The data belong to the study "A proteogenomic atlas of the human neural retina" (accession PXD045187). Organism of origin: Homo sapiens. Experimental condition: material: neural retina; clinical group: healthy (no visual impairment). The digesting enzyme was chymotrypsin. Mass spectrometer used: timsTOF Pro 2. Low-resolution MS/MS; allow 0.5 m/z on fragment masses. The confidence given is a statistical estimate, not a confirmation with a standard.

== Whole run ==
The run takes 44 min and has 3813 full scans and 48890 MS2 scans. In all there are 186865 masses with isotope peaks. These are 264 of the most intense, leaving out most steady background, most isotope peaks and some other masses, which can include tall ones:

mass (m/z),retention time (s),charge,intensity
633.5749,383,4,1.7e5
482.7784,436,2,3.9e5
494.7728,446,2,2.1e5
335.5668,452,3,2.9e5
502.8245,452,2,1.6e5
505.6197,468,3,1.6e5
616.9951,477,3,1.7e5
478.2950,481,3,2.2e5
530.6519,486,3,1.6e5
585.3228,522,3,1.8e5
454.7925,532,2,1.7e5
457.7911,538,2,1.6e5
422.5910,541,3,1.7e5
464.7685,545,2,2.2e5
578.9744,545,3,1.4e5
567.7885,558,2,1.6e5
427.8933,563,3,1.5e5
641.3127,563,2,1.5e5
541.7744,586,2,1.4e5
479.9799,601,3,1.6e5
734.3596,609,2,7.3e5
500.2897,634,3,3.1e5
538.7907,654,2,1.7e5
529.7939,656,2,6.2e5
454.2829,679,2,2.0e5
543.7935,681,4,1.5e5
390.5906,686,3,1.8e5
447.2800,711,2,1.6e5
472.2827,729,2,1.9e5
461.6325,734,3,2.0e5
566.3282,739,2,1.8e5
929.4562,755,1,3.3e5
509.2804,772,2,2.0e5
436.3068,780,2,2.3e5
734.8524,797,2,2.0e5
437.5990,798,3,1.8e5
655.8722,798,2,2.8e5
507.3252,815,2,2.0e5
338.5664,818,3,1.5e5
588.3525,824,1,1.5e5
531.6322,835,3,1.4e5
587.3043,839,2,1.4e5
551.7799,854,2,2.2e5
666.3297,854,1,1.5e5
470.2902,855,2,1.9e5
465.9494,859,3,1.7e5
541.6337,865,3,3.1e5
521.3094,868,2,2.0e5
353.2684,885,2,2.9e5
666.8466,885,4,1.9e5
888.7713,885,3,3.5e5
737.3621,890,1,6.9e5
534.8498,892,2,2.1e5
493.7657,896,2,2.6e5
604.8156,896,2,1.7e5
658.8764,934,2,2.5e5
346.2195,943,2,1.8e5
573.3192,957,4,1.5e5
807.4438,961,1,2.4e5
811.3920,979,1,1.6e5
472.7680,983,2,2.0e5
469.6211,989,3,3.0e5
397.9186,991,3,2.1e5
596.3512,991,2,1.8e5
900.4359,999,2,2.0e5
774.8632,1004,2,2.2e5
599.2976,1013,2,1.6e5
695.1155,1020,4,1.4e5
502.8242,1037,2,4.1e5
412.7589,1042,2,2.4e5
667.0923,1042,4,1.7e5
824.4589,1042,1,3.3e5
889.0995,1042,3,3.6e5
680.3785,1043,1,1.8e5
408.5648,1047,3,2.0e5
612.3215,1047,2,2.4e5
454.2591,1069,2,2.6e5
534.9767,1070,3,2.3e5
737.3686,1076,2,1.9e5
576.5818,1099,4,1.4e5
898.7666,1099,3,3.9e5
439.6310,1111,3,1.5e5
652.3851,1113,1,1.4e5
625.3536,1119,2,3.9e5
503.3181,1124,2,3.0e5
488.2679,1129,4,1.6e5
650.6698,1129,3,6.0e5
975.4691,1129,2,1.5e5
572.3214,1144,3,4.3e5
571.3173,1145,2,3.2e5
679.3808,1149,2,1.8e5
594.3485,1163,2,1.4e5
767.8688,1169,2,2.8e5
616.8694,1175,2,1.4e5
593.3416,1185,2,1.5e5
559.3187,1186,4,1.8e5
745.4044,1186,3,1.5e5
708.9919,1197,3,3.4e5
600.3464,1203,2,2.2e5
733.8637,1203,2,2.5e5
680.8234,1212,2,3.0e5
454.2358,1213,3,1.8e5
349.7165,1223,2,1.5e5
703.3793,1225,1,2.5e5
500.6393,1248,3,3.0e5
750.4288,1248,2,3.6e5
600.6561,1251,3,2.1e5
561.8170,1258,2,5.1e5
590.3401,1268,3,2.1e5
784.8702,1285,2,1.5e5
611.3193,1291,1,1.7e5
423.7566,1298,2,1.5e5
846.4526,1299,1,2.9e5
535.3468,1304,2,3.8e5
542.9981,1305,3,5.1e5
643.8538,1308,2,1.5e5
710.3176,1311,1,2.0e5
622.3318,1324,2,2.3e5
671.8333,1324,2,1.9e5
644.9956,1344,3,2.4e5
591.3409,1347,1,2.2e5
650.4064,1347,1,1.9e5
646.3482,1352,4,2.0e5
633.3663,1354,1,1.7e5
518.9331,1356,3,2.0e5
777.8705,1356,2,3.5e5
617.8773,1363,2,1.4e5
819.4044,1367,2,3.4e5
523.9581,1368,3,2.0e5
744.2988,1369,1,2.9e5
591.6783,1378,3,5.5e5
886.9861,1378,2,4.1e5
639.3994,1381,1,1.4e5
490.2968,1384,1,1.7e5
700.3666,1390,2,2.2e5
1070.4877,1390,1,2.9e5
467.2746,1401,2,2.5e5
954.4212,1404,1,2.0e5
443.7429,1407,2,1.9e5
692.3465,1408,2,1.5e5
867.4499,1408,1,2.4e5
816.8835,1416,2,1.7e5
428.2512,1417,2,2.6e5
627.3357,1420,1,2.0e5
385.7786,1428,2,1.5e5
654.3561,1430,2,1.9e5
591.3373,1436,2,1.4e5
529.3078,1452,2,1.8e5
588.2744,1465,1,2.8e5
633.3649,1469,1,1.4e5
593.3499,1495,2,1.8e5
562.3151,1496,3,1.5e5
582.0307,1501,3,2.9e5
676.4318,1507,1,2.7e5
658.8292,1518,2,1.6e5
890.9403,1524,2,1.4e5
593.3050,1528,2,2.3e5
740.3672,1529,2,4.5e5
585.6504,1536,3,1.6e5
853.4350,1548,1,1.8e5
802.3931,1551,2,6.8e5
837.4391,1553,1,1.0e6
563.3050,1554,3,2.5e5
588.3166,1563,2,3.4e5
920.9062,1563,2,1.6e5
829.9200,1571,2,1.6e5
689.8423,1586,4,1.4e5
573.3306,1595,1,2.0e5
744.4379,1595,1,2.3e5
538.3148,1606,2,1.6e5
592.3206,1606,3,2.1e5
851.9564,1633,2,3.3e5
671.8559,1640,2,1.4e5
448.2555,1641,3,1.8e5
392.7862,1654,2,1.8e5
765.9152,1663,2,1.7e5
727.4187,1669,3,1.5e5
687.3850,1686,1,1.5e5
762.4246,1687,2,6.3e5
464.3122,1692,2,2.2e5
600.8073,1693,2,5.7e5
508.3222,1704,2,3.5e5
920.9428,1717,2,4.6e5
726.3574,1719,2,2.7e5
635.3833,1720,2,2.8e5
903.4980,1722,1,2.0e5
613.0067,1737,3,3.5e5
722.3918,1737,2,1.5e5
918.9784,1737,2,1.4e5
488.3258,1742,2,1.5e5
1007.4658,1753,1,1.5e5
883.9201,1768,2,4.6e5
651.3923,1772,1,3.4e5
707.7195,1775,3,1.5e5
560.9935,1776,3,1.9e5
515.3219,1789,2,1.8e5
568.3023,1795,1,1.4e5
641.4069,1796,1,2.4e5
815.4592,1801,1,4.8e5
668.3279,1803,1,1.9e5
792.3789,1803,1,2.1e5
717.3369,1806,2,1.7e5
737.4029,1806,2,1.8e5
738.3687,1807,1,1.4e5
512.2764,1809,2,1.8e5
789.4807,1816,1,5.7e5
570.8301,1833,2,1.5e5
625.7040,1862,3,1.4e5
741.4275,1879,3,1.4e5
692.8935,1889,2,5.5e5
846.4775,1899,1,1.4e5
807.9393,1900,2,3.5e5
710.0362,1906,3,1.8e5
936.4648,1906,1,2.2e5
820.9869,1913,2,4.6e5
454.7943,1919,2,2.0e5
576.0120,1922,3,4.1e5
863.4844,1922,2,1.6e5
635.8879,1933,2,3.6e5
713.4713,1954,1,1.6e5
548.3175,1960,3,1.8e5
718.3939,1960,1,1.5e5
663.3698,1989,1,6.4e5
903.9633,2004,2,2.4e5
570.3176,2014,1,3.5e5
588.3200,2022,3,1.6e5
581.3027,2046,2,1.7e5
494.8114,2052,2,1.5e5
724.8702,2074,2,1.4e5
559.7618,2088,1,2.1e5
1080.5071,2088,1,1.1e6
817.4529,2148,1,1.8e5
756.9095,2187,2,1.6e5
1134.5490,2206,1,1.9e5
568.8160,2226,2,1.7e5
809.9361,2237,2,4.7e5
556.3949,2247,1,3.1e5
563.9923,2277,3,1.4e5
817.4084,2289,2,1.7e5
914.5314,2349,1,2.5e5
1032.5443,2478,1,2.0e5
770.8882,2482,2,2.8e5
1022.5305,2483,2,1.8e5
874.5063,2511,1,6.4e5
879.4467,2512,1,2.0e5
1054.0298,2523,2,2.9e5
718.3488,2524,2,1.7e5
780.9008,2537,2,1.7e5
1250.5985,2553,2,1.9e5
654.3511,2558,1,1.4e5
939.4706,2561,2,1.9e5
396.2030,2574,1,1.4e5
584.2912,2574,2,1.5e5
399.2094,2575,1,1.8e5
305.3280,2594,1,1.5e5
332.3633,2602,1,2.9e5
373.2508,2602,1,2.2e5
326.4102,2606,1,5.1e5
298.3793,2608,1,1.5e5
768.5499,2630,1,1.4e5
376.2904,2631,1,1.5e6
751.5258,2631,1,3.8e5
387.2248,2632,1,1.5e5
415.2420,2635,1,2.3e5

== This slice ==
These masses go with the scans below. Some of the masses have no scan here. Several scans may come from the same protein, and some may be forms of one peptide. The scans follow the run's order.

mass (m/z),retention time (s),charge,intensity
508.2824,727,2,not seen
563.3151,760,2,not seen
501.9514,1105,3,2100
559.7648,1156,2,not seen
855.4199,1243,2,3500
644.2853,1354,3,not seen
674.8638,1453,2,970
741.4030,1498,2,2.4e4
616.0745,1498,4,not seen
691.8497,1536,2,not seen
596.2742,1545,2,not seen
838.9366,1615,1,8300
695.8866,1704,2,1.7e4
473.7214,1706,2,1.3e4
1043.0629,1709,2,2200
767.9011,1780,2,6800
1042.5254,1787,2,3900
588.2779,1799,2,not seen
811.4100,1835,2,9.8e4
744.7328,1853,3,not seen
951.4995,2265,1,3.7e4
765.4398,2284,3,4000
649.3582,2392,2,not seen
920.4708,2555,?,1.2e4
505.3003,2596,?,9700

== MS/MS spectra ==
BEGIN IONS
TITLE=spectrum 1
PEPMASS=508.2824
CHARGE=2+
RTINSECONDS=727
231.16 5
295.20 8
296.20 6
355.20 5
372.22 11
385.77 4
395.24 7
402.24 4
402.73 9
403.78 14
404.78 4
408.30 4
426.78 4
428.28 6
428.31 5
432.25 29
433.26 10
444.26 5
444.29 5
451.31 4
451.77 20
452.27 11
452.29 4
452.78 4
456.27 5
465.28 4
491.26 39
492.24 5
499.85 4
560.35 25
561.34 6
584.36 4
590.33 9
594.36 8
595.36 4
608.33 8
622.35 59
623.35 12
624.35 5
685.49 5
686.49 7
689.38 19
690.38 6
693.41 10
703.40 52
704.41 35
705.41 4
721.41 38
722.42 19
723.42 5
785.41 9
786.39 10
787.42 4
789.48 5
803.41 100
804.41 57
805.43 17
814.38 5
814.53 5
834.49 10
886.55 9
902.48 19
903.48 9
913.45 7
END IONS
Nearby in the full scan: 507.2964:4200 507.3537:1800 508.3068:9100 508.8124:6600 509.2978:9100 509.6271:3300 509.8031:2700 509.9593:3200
Best match: LVNEKHIY (firm)
From: Aspartate aminotransferase, cytoplasmic (GOT1, P17174)
Peak labels:
295.20: y2
402.24: y6(2+)
428.28: a4
432.25: y3
433.26: y3 isotope
451.77: y7(2+)
456.27: b4
560.35: y4
561.34: y4 isotope
584.36: b5
689.38: y5
690.38: y5 isotope
693.41: a6
703.40: b6-18
721.41: b6
722.42: b6 isotope
785.41: y6-18
786.39: y6-17
787.42: y6-17 isotope
803.41: y6
804.41: y6 isotope
834.49: b7
902.48: y7
903.48: y7 isotope

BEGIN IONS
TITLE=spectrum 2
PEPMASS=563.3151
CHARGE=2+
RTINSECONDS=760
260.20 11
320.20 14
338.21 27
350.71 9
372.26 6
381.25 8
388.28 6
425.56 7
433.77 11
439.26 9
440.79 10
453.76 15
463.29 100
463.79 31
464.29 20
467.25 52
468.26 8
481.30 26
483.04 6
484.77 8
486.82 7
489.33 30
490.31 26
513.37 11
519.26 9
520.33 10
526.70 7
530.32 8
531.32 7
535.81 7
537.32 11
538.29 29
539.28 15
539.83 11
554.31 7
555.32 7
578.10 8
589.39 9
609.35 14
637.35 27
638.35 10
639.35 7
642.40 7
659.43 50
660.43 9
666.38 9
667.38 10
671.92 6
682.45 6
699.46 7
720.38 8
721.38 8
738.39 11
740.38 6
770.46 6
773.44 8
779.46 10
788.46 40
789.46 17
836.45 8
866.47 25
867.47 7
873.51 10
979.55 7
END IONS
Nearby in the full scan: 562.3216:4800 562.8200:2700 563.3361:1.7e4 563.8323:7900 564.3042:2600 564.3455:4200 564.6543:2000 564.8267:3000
Best match: SIHEAVTKIQ (firm)
From: Aspartate aminotransferase, cytoplasmic (GOT1, P17174)
Peak labels:
260.20: y2
320.20: b3-18
338.21: b3
388.28: y3
439.26: a4
463.29: y8(2+)
467.25: b4
468.26: b4 isotope
489.33: y4
538.29: b5
554.31: precursor-18(2+)
609.35: a6
637.35: b6
638.35: b6 isotope
642.40: y6-17
659.43: y6
660.43: y6 isotope
720.38: b7-18
738.39: b7
770.46: y7-18
788.46: y7
789.46: y7 isotope
866.47: b8
867.47: b8 isotope
979.55: b9

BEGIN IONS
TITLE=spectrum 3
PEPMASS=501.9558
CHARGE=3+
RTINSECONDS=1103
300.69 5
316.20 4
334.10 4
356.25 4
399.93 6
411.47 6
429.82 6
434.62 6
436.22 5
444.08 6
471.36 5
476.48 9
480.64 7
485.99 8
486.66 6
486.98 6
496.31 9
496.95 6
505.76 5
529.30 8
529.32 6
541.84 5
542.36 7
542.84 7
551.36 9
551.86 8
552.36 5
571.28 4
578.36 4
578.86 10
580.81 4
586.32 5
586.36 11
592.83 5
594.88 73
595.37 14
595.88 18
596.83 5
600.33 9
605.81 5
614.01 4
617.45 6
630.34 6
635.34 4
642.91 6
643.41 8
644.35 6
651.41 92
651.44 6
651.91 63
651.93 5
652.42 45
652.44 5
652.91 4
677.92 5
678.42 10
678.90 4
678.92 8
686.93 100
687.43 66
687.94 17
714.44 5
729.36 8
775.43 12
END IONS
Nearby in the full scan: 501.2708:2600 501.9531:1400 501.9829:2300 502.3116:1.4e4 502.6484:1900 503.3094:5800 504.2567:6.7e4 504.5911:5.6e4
Best match: MALSQDIQKTIKK (firm)
From: Caprin-1 (CAPRIN1, Q14444)
Peak labels:
316.20: b3
496.31: precursor-18(3+)
551.36: y9(2+)
594.88: y10(2+)
600.33: y5-17
617.45: y5
651.41: y11(2+)
686.93: y12(2+)

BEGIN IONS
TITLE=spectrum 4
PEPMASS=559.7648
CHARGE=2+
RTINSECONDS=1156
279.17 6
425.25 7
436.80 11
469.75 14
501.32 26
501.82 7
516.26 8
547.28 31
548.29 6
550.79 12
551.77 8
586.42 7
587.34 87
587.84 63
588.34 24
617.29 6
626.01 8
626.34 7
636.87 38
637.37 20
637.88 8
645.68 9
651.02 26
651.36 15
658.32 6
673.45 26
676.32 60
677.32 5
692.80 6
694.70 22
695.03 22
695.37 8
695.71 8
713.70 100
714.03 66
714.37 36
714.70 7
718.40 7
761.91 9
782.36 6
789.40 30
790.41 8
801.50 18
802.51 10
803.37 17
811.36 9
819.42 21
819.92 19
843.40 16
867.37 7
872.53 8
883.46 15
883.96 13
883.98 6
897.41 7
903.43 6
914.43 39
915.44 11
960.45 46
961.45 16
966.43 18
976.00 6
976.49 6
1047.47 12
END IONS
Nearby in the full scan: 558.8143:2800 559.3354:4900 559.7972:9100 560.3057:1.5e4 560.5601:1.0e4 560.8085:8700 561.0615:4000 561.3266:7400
Best match: ASGNLERDAW (firm)
From: Aspartate aminotransferase, cytoplasmic (GOT1, P17174)
Peak labels:
425.25: b5-18
547.28: y4
548.29: y4 isotope
550.79: precursor-18(2+)
658.32: y5-18
676.32: y5
677.32: y5 isotope
789.40: y6
790.41: y6 isotope
843.40: b8
897.41: b9-17
903.43: y7
914.43: b9
915.44: b9 isotope
960.45: y8
961.45: y8 isotope
1047.47: y9

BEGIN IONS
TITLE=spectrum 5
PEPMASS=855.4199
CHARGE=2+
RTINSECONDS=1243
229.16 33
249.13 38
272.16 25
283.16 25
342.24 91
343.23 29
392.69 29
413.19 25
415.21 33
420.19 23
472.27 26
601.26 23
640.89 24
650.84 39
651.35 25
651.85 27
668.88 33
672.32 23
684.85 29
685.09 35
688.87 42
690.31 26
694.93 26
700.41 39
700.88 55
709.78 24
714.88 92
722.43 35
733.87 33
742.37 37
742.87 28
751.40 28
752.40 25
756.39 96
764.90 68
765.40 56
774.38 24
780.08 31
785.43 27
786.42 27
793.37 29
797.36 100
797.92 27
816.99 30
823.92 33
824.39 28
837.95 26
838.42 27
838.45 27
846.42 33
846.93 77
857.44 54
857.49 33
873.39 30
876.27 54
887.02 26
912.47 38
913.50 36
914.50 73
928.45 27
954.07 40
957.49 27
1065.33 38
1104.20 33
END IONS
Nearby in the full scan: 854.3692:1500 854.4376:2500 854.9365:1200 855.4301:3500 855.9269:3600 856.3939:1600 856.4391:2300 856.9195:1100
Best match: DLLEGKEKPVC(+57.02)GTTY (firm)
From: Caprin-1 (CAPRIN1, Q14444)
Peak labels:
229.16: b2
283.16: y2
342.24: b3
601.26: y5
685.09: y12(2+)
700.41: y6
785.43: b7
797.36: y7
797.92: y14(2+)
846.42: precursor-18(2+)

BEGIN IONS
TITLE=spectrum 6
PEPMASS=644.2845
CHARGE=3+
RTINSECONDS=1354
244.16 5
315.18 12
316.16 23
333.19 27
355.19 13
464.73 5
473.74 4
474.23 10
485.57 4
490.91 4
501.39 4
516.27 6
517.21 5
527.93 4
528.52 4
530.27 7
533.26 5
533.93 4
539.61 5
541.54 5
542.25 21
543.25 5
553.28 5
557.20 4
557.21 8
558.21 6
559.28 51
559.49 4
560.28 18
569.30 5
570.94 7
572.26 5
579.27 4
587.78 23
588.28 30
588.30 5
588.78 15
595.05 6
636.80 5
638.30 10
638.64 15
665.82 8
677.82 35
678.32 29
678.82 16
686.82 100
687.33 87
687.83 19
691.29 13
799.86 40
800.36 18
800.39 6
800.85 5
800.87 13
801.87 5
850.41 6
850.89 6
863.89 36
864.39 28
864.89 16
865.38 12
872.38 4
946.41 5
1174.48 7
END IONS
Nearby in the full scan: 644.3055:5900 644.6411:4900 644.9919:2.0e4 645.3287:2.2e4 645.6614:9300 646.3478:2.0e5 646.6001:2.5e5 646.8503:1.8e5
Best match: HAC(+57.02)AHNPTGIDPTPEQW (good)
From: Aspartate aminotransferase, cytoplasmic (GOT1, P17174)
Peak labels:
315.18: y2-18
316.16: y2-17 or b9(3+)
333.19: y2
473.74: b9(2+)
530.27: b10(2+)
542.25: y4-17
543.25: y4-17 isotope
559.28: y4
587.78: b11(2+)
638.64: precursor-18(3+)
686.82: b13(2+)
691.29: b6
799.86: b15(2+)
863.89: b16(2+)
946.41: b9
1174.48: b11

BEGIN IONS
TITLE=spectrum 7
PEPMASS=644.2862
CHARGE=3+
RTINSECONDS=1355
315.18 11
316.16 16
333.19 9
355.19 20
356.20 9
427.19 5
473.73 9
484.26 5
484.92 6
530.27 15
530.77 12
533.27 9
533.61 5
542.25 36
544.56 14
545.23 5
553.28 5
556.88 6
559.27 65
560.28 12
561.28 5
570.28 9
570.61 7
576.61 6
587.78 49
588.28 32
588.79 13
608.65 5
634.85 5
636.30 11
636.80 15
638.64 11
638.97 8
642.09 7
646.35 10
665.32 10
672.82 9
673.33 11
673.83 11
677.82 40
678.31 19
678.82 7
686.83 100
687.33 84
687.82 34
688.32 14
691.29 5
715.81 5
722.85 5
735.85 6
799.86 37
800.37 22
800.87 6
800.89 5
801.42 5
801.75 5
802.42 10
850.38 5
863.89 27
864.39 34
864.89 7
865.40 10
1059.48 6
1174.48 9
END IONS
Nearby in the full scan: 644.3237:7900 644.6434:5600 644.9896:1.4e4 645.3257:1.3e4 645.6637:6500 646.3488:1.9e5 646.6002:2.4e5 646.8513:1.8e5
The same precursor as scan 6 and at about the same time. Shared peaks include scan 6's b10(2+), b11, b11(2+), b13(2+), b15(2+), b16(2+), y2 and y4.
Best match: HAC(+57.02)AHNPTGIDPTPEQW (firm)
From: Aspartate aminotransferase, cytoplasmic (GOT1, P17174)
Peak labels:
315.18: y2-18
316.16: y2-17 or b9(3+)
333.19: y2
473.73: b9(2+)
530.27: b10(2+)
542.25: y4-17
559.27: y4
560.28: y4 isotope
587.78: b11(2+)
636.30: b12(2+)
638.64: precursor-18(3+)
673.33: b6-18
686.83: b13(2+)
691.29: b6
799.86: b15(2+)
863.89: b16(2+)
1059.48: b10
1174.48: b11

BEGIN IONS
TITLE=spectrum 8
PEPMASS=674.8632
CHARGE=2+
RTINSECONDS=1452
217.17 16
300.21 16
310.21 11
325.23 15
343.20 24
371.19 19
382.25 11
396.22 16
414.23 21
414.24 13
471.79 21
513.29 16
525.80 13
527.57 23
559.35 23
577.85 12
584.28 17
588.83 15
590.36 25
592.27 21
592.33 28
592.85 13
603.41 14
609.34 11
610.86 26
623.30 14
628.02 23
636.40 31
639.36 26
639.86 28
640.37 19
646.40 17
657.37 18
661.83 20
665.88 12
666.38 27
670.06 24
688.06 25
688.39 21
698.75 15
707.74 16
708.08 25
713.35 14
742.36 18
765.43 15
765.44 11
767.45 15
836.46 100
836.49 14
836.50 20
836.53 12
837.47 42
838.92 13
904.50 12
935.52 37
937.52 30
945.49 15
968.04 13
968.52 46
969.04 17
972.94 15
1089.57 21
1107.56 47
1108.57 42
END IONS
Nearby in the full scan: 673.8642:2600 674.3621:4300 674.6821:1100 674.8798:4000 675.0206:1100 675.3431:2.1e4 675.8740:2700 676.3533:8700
Best match: AGLGDVAEVRKSF (firm)
From: Glycogen phosphorylase, brain form (PYGB, P11216)
Peak labels:
396.22: b5-18
414.23: b5
513.29: b6
525.80: y9(2+)
584.28: b7
610.86: y11(2+)
636.40: y5
639.36: y12(2+)
665.88: precursor-18(2+)
713.35: b8
765.43: y6
836.46: y7
935.52: y8
968.52: b10
1089.57: y10-18
1107.56: y10
1108.57: y10 isotope

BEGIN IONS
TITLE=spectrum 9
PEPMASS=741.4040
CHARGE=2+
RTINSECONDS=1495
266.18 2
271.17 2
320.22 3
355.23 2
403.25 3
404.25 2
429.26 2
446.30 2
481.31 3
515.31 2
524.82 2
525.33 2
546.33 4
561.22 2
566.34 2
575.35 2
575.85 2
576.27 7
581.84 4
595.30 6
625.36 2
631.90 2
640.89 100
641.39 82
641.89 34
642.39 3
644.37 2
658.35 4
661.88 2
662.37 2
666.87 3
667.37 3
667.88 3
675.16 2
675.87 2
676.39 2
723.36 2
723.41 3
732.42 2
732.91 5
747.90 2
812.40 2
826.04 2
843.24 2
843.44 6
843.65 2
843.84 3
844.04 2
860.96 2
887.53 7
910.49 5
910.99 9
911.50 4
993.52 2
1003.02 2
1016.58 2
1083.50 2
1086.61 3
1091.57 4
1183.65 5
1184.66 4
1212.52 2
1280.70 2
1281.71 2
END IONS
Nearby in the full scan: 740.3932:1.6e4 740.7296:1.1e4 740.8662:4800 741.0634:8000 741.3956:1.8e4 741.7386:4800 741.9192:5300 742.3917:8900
Best match: SNPPAQGARIVASTL (firm)
From: Aspartate aminotransferase, cytoplasmic (GOT1, P17174)
Peak labels:
271.17: a3
320.22: y3
595.30: b6
640.89: y13(2+)
723.41: b8
732.42: precursor-18(2+)
812.40: y8-18
887.53: y9
1086.61: y11
1091.57: b11
1183.65: y12
1184.66: y12 isotope

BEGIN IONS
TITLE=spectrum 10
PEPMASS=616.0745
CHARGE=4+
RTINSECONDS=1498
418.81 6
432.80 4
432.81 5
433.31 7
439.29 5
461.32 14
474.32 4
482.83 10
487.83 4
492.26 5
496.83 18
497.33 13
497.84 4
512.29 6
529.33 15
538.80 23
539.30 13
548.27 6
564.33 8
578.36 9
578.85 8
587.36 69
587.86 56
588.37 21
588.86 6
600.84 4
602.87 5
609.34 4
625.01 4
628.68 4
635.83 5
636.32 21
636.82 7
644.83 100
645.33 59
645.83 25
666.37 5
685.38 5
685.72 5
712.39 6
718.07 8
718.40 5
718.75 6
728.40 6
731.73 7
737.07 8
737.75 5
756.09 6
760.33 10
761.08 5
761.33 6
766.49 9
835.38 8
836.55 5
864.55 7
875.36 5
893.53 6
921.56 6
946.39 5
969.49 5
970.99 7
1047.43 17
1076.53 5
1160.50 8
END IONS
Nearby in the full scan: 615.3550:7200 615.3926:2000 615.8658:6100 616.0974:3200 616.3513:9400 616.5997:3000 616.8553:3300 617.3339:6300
Best match: KLTADFREDPDPRKVNLGVGAY (firm)
From: Aspartate aminotransferase, cytoplasmic (GOT1, P17174)
Peak labels:
512.29: b5-17
529.33: b5
538.80: b9(2+) or y10(2+)
587.36: y11(2+) or b10(2+)
644.83: y12(2+) or b11(2+)
835.38: b14(2+)
893.53: y16(2+)

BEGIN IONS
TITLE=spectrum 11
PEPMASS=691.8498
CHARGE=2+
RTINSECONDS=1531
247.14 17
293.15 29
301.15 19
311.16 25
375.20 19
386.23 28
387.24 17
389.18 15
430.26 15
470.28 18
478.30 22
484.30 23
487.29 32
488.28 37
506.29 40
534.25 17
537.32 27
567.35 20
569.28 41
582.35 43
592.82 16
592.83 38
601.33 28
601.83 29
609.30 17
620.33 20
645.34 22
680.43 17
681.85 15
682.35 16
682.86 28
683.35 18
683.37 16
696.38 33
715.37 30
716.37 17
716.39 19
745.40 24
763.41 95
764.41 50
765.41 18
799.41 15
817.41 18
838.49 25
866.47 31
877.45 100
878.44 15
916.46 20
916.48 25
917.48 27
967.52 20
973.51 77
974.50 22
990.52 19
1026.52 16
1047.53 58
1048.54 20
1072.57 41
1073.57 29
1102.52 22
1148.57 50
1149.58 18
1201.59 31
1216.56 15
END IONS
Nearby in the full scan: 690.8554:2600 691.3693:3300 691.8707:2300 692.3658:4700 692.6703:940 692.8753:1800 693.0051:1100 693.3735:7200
Best match: SFTGLNPKQVEY (firm)
From: Aspartate aminotransferase, cytoplasmic (GOT1, P17174)
Peak labels:
293.15: y2-18
311.16: y2
375.20: b4-18
478.30: a5
488.28: b5-18
506.29: b5
620.33: b6
682.86: precursor-18(2+)
745.40: y6-18
763.41: y6
764.41: y6 isotope
817.41: a8
877.45: y7
878.44: y7 isotope
973.51: b9
974.50: b9 isotope
990.52: y8
1047.53: y9
1048.54: y9 isotope
1072.57: b10
1073.57: b10 isotope
1148.57: y10
1149.58: y10 isotope
1201.59: b11

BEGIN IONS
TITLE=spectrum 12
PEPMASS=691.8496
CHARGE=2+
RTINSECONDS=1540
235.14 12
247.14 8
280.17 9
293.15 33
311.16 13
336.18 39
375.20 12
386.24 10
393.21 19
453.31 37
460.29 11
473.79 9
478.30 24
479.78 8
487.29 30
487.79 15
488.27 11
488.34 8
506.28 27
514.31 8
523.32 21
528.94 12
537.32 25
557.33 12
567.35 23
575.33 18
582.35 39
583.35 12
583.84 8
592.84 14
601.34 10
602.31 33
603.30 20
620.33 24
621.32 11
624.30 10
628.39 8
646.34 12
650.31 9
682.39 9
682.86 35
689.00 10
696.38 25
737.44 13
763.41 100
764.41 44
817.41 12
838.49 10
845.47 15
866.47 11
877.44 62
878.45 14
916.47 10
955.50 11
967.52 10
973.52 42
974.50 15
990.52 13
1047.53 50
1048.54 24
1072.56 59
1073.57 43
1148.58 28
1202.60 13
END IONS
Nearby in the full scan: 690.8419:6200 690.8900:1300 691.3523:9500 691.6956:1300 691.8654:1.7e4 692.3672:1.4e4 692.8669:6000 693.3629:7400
Same precursor as scan 11 and at about the same time. The peaks in common include that scan's b9, b10, y2, y6, y7, y8, y9 and y10.
Best match: SFTGLNPKQVEY (firm)
From: Aspartate aminotransferase, cytoplasmic (GOT1, P17174)
Peak labels:
235.14: b2
293.15: y2-18
311.16: y2
336.18: b3
375.20: b4-18
393.21: b4
478.30: a5
506.28: b5
602.31: b6-18
620.33: b6
621.32: b6 isotope
682.86: precursor-18(2+)
763.41: y6
764.41: y6 isotope
845.47: b8
877.44: y7
878.45: y7 isotope
955.50: b9-18
973.52: b9
974.50: b9 isotope
990.52: y8
1047.53: y9
1048.54: y9 isotope
1072.56: b10
1073.57: b10 isotope
1148.58: y10

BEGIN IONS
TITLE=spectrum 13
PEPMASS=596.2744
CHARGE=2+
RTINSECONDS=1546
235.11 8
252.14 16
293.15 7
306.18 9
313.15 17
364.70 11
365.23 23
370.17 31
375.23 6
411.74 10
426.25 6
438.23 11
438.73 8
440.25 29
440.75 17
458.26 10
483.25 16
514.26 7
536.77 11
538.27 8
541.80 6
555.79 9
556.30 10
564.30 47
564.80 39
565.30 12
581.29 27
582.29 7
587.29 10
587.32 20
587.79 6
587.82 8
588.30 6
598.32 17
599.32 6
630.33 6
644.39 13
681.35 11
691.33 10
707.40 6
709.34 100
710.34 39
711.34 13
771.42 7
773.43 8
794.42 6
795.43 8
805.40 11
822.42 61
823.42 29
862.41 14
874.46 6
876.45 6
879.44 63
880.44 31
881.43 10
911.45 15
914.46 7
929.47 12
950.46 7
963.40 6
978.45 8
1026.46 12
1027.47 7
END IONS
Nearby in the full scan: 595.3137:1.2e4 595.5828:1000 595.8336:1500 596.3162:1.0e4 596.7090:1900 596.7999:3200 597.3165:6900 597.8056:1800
Best match: NHITDQIGM(+15.99)F (firm)
From: Aspartate aminotransferase, cytoplasmic (GOT1, P17174)
Peak labels:
235.11: b2-17
252.14: b2
313.15: y2
365.23: b3
370.17: y3
411.74: b7(2+)
438.23: a4
440.25: b8(2+)
483.25: y4
564.30: b5-17
581.29: b5
582.29: b5 isotope
587.32: precursor-18(2+)
681.35: a6
691.33: b6-18
709.34: b6
710.34: b6 isotope
794.42: a7
805.40: b7-17
822.42: b7
823.42: b7 isotope
862.41: b8-17
879.44: b8
880.44: b8 isotope
1026.46: b9
1027.47: b9 isotope

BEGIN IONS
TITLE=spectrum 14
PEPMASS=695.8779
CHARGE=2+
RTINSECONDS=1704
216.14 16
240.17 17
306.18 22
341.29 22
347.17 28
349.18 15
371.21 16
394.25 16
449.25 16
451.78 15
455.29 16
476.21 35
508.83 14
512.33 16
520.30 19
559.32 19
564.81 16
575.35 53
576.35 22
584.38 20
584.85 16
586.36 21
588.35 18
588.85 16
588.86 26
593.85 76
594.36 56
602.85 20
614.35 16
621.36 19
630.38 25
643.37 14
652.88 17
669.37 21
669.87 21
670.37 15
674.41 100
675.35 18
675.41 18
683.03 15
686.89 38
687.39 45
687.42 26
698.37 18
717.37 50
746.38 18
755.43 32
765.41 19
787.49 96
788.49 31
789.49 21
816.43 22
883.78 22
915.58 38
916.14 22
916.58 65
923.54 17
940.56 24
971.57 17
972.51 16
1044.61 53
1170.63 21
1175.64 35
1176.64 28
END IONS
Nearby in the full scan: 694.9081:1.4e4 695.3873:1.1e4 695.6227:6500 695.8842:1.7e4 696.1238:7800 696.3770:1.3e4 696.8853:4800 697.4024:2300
Best match: SQMEKIVRITW (firm)
From: Aspartate aminotransferase, cytoplasmic (GOT1, P17174)
Peak labels:
216.14: b2
306.18: y2
347.17: b3
394.25: y6(2+)
476.21: b4
575.35: y4
576.35: y4 isotope
586.36: b5-18
588.35: y9(2+)
593.85: b10(2+)
674.41: y5
675.35: y5 isotope
686.89: precursor-18(2+)
717.37: b6
787.49: y6
788.49: y6 isotope
816.43: b7
915.58: y7
1044.61: y8
1175.64: y9
1176.64: y9 isotope

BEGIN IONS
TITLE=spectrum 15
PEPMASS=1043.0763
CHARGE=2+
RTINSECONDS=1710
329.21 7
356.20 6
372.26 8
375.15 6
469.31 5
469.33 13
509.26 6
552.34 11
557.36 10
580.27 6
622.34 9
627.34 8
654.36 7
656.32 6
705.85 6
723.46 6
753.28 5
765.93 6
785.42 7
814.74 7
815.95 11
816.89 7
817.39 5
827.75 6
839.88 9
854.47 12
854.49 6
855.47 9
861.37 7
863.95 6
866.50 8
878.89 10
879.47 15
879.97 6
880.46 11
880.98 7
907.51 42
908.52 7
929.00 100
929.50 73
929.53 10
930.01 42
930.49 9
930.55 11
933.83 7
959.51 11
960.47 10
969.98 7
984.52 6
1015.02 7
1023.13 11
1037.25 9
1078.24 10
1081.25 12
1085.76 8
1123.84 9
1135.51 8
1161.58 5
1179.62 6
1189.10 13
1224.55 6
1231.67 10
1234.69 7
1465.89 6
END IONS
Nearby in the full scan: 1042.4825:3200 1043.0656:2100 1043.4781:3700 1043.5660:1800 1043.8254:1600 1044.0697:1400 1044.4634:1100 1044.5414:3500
Best match: RLAQPNQVPVQPEATQVPL (fair)
From: Caprin-1 (CAPRIN1, Q14444), if the peptide is right
Peak labels:
469.33: b4
552.34: b10(2+)
557.36: y5
854.47: y8
879.47: a8
907.51: b8
908.52: b8 isotope
929.00: b17(2+)
1085.76: b10-18
1161.58: y11-17
1231.67: b11

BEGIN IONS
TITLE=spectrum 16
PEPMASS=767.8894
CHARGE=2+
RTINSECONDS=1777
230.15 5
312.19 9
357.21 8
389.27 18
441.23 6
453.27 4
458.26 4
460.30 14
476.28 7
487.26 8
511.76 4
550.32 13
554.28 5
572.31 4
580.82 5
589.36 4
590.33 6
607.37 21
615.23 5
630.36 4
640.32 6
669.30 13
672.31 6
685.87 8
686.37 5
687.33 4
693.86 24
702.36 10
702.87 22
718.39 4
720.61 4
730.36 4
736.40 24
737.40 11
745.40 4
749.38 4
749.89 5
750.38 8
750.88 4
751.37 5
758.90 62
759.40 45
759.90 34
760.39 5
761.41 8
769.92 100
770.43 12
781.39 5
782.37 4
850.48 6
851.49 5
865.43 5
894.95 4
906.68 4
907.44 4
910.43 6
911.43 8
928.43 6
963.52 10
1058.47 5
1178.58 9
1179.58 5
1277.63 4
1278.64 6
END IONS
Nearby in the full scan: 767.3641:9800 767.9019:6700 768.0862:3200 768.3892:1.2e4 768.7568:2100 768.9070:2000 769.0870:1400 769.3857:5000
Best match: QEVTNNLEFAKEL (firm)
From: Caprin-1 (CAPRIN1, Q14444)
Peak labels:
230.15: a2
357.21: b3
389.27: y3
441.23: b4-17
458.26: b4
460.30: y4
554.28: b5-18
572.31: b5
589.36: y5-18
607.37: y5
669.30: b6-17
686.37: b6
702.36: b12(2+)
718.39: y6-18
736.40: y6
737.40: y6 isotope
758.90: precursor-18(2+)
781.39: b7-18
910.43: b8-18
911.43: b8-17
928.43: b8
963.52: y8
1058.47: b9-17
1178.58: y10
1179.58: y10 isotope
1277.63: y11

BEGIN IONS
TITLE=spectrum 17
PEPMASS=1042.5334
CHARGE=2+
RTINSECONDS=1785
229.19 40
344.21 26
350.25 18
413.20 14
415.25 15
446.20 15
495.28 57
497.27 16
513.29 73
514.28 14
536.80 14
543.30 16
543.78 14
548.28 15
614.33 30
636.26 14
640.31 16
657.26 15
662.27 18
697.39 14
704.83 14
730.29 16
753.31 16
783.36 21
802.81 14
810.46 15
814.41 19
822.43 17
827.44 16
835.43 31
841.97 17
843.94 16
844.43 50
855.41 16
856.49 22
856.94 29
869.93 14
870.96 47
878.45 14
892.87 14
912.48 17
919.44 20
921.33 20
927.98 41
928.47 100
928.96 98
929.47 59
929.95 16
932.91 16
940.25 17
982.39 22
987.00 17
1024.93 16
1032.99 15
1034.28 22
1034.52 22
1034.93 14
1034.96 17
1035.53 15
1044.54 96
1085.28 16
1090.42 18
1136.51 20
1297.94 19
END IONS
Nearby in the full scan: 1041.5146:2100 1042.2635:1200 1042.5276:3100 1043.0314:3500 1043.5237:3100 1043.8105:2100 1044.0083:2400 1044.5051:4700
Best match: AASPSVPEPHSLTPVAQADPL (good)
From: Caprin-1 (CAPRIN1, Q14444)
Peak labels:
229.19: y2
344.21: y3
415.25: y4
495.28: b6-18
513.29: b6
514.28: b6 isotope
543.30: y5
614.33: y6
810.46: y8
835.43: b17(2+)
927.98: y18(2+)

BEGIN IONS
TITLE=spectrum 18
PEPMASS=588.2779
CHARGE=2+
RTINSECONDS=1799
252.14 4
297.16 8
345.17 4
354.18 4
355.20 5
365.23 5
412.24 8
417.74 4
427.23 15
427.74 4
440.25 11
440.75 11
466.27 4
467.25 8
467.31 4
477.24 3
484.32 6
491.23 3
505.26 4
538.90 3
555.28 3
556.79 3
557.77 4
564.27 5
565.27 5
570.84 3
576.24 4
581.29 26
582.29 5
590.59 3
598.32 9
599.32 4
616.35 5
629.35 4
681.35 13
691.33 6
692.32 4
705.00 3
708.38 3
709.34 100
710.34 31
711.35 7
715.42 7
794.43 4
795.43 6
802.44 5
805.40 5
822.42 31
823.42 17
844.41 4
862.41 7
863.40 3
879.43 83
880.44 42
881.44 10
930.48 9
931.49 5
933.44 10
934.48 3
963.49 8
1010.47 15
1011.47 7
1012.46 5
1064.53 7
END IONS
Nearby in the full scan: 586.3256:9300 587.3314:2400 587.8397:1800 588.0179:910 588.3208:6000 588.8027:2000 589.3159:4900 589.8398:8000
Compared with scan 13, the neutral mass is about 15.99 Da lighter. The peaks in common include that scan's b2, b3, b5, b6, b7, b8 and b8(2+). Moved by the same mass: that scan's b9 to 1010.47, y2 to 297.16, y3 to 354.18, y4 to 467.25.
Best match: NHITDQIGMF (firm)
From: Aspartate aminotransferase, cytoplasmic (GOT1, P17174)
Peak labels:
252.14: b2
297.16: y2
354.18: y3
365.23: b3
440.25: b8(2+)
466.27: b4
467.25: y4
564.27: b5-17
581.29: b5
582.29: b5 isotope
681.35: a6
691.33: b6-18
709.34: b6
710.34: y6
711.35: y6 isotope
805.40: b7-17
822.42: b7
823.42: b7 isotope
862.41: b8-17
863.40: b8-17 isotope
879.43: b8
880.44: b8 isotope
1010.47: b9
1011.47: b9 isotope

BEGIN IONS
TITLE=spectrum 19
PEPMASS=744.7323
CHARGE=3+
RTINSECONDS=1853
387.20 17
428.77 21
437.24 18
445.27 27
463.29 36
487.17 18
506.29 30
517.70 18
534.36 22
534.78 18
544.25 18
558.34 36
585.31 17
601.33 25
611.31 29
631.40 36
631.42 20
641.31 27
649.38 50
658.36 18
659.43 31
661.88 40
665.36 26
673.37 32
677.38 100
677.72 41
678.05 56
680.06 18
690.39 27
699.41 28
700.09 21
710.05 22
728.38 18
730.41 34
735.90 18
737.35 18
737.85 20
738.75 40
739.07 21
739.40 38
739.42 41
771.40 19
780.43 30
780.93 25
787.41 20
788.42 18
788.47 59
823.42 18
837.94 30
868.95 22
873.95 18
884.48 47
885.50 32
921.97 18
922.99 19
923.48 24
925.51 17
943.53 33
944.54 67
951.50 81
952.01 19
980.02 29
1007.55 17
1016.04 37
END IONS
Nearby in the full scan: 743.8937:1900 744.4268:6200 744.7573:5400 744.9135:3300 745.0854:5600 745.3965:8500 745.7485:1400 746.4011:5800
Best match: TTKNLDYVATSIHEAVTKIQ (firm)
From: Aspartate aminotransferase, cytoplasmic (GOT1, P17174)
Peak labels:
445.27: b4
558.34: b5
649.38: y12(2+)
659.43: y6
673.37: b6
677.72: y18(3+)
738.75: precursor-18(3+)
771.40: y7-17 or y14-18(2+)
780.43: y14(2+)
787.41: b14(2+)
788.47: y7
837.94: y15(2+)
922.99: b17(2+)
925.51: y8
951.50: y17(2+)
1016.04: y18(2+)

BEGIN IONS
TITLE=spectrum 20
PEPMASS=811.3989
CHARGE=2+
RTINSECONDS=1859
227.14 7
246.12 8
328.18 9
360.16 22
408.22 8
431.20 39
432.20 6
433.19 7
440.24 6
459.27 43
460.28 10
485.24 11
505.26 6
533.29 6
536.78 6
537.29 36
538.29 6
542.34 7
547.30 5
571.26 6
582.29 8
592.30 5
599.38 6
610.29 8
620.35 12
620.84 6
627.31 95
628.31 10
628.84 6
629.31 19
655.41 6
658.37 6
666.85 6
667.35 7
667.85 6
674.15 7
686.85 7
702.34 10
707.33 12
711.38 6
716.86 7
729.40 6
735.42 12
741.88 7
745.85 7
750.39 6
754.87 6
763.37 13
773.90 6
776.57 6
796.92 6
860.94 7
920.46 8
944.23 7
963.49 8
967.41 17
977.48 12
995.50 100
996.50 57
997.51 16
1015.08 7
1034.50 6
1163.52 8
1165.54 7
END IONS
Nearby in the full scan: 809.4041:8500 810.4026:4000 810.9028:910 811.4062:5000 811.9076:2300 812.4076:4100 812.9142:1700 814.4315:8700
Best match: NMNAPVPPVNEPETL (firm)
From: Caprin-1 (CAPRIN1, Q14444)
Peak labels:
246.12: b2
360.16: b3
431.20: b4
432.20: b4 isotope
459.27: y4
460.28: y4 isotope
571.26: y5-17
599.38: a6
610.29: b6-17
627.31: b6
628.31: b6 isotope
702.34: y6
707.33: b7-17
920.46: b9
977.48: y9-18
995.50: y9
996.50: y9 isotope
1034.50: b10
1163.52: b11

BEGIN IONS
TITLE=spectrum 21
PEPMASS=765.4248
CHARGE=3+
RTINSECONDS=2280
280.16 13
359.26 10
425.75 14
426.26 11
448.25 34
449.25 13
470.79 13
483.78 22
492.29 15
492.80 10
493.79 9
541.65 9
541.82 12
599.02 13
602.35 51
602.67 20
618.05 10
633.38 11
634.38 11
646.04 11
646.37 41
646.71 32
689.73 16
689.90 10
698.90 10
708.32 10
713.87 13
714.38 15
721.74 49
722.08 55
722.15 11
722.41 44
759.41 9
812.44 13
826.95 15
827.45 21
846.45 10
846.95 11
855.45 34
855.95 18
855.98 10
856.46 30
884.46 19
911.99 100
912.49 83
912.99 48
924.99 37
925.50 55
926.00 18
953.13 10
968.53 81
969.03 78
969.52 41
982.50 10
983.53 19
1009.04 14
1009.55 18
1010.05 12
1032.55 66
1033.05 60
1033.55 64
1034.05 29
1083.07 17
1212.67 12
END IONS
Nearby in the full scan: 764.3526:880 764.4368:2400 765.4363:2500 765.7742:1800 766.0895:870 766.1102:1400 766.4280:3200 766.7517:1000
Best match: NERVGNLTVVGKEPESILQVL (good)
From: Aspartate aminotransferase, cytoplasmic (GOT1, P17174)
Peak labels:
359.26: y3
492.29: b9(2+)
541.65: b10(2+) or b15(3+)
634.38: b12(2+)
646.37: b18(3+)
689.90: b13-18(2+)
698.90: b13(2+)
722.08: b20(3+)
846.45: b16-18(2+)
855.45: b16(2+)
884.46: b8
911.99: b17(2+)
968.53: b18(2+)
983.53: b9
1009.55: y9-18
1032.55: b19(2+)
1212.67: y11

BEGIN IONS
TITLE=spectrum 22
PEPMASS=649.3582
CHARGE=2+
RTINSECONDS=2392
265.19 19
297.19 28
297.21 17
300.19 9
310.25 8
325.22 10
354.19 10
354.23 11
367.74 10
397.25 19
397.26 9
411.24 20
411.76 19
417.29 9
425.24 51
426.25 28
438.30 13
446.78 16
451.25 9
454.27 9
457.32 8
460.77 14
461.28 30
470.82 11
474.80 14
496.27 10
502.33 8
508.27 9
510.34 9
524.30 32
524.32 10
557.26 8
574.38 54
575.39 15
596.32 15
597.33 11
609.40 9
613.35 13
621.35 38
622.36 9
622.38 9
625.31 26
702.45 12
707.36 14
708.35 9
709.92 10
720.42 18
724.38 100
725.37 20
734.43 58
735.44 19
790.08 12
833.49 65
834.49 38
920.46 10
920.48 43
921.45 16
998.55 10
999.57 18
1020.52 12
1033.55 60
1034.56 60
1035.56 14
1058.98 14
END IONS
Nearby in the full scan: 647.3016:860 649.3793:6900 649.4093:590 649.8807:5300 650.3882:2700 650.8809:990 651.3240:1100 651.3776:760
Best match: AEVPQAQPVLVF (firm)
From: Aspartate aminotransferase, cytoplasmic (GOT1, P17174)
Peak labels:
265.19: y2
300.19: b3
397.25: b4
508.27: b5-17
574.38: y5
575.39: y5 isotope
596.32: b6
702.45: y6
707.36: b7-17
708.35: b7-17 isotope
724.38: b7
725.37: b7 isotope
920.48: b9
921.45: b9 isotope
998.55: y9
1033.55: b10

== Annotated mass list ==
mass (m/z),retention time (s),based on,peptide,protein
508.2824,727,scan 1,LVNEKHIY,GOT1
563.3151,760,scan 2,SIHEAVTKIQ,GOT1
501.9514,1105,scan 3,MALSQDIQKTIKK,CAPRIN1
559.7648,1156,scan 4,ASGNLERDAW,GOT1
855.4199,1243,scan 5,DLLEGKEKPVC(+57.02)GTTY,CAPRIN1
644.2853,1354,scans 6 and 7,HAC(+57.02)AHNPTGIDPTPEQW,GOT1
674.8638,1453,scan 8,AGLGDVAEVRKSF,PYGB
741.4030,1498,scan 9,SNPPAQGARIVASTL,GOT1
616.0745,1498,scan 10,KLTADFREDPDPRKVNLGVGAY,GOT1
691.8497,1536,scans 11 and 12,SFTGLNPKQVEY,GOT1
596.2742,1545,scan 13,NHITDQIGM(+15.99)F,GOT1
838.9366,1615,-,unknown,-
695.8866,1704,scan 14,SQMEKIVRITW,GOT1
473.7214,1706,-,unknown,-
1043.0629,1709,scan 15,RLAQPNQVPVQPEATQVPL (uncertain),"CAPRIN1, if the peptide is right"
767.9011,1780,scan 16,QEVTNNLEFAKEL,CAPRIN1
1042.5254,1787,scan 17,AASPSVPEPHSLTPVAQADPL,CAPRIN1
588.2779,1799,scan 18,NHITDQIGMF,GOT1
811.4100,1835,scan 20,NMNAPVPPVNEPETL,CAPRIN1
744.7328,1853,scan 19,TTKNLDYVATSIHEAVTKIQ,GOT1
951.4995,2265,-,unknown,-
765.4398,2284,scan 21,NERVGNLTVVGKEPESILQVL,GOT1
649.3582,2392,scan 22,AEVPQAQPVLVF,GOT1
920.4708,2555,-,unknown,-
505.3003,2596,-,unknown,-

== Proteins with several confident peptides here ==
- Scans 1, 2, 4, 6, 7, 9, 10, 11, 12, 13, 14, 18, 19, 21 and 22: 12 peptides of Aspartate aminotransferase, cytoplasmic (GOT1, P17174). These scans cover residues 8-41, 190-206, 230-239, 265-311, 352-381 and 394-413 of its 413 residues.
- Scans 3, 5, 16, 17 and 20: 5 peptides of Caprin-1 (CAPRIN1, Q14444). These scans cover residues 100-112, 117-129, 216-230, 333-353 and 521-535 of its 709 residues. Scan 15 may belong here too.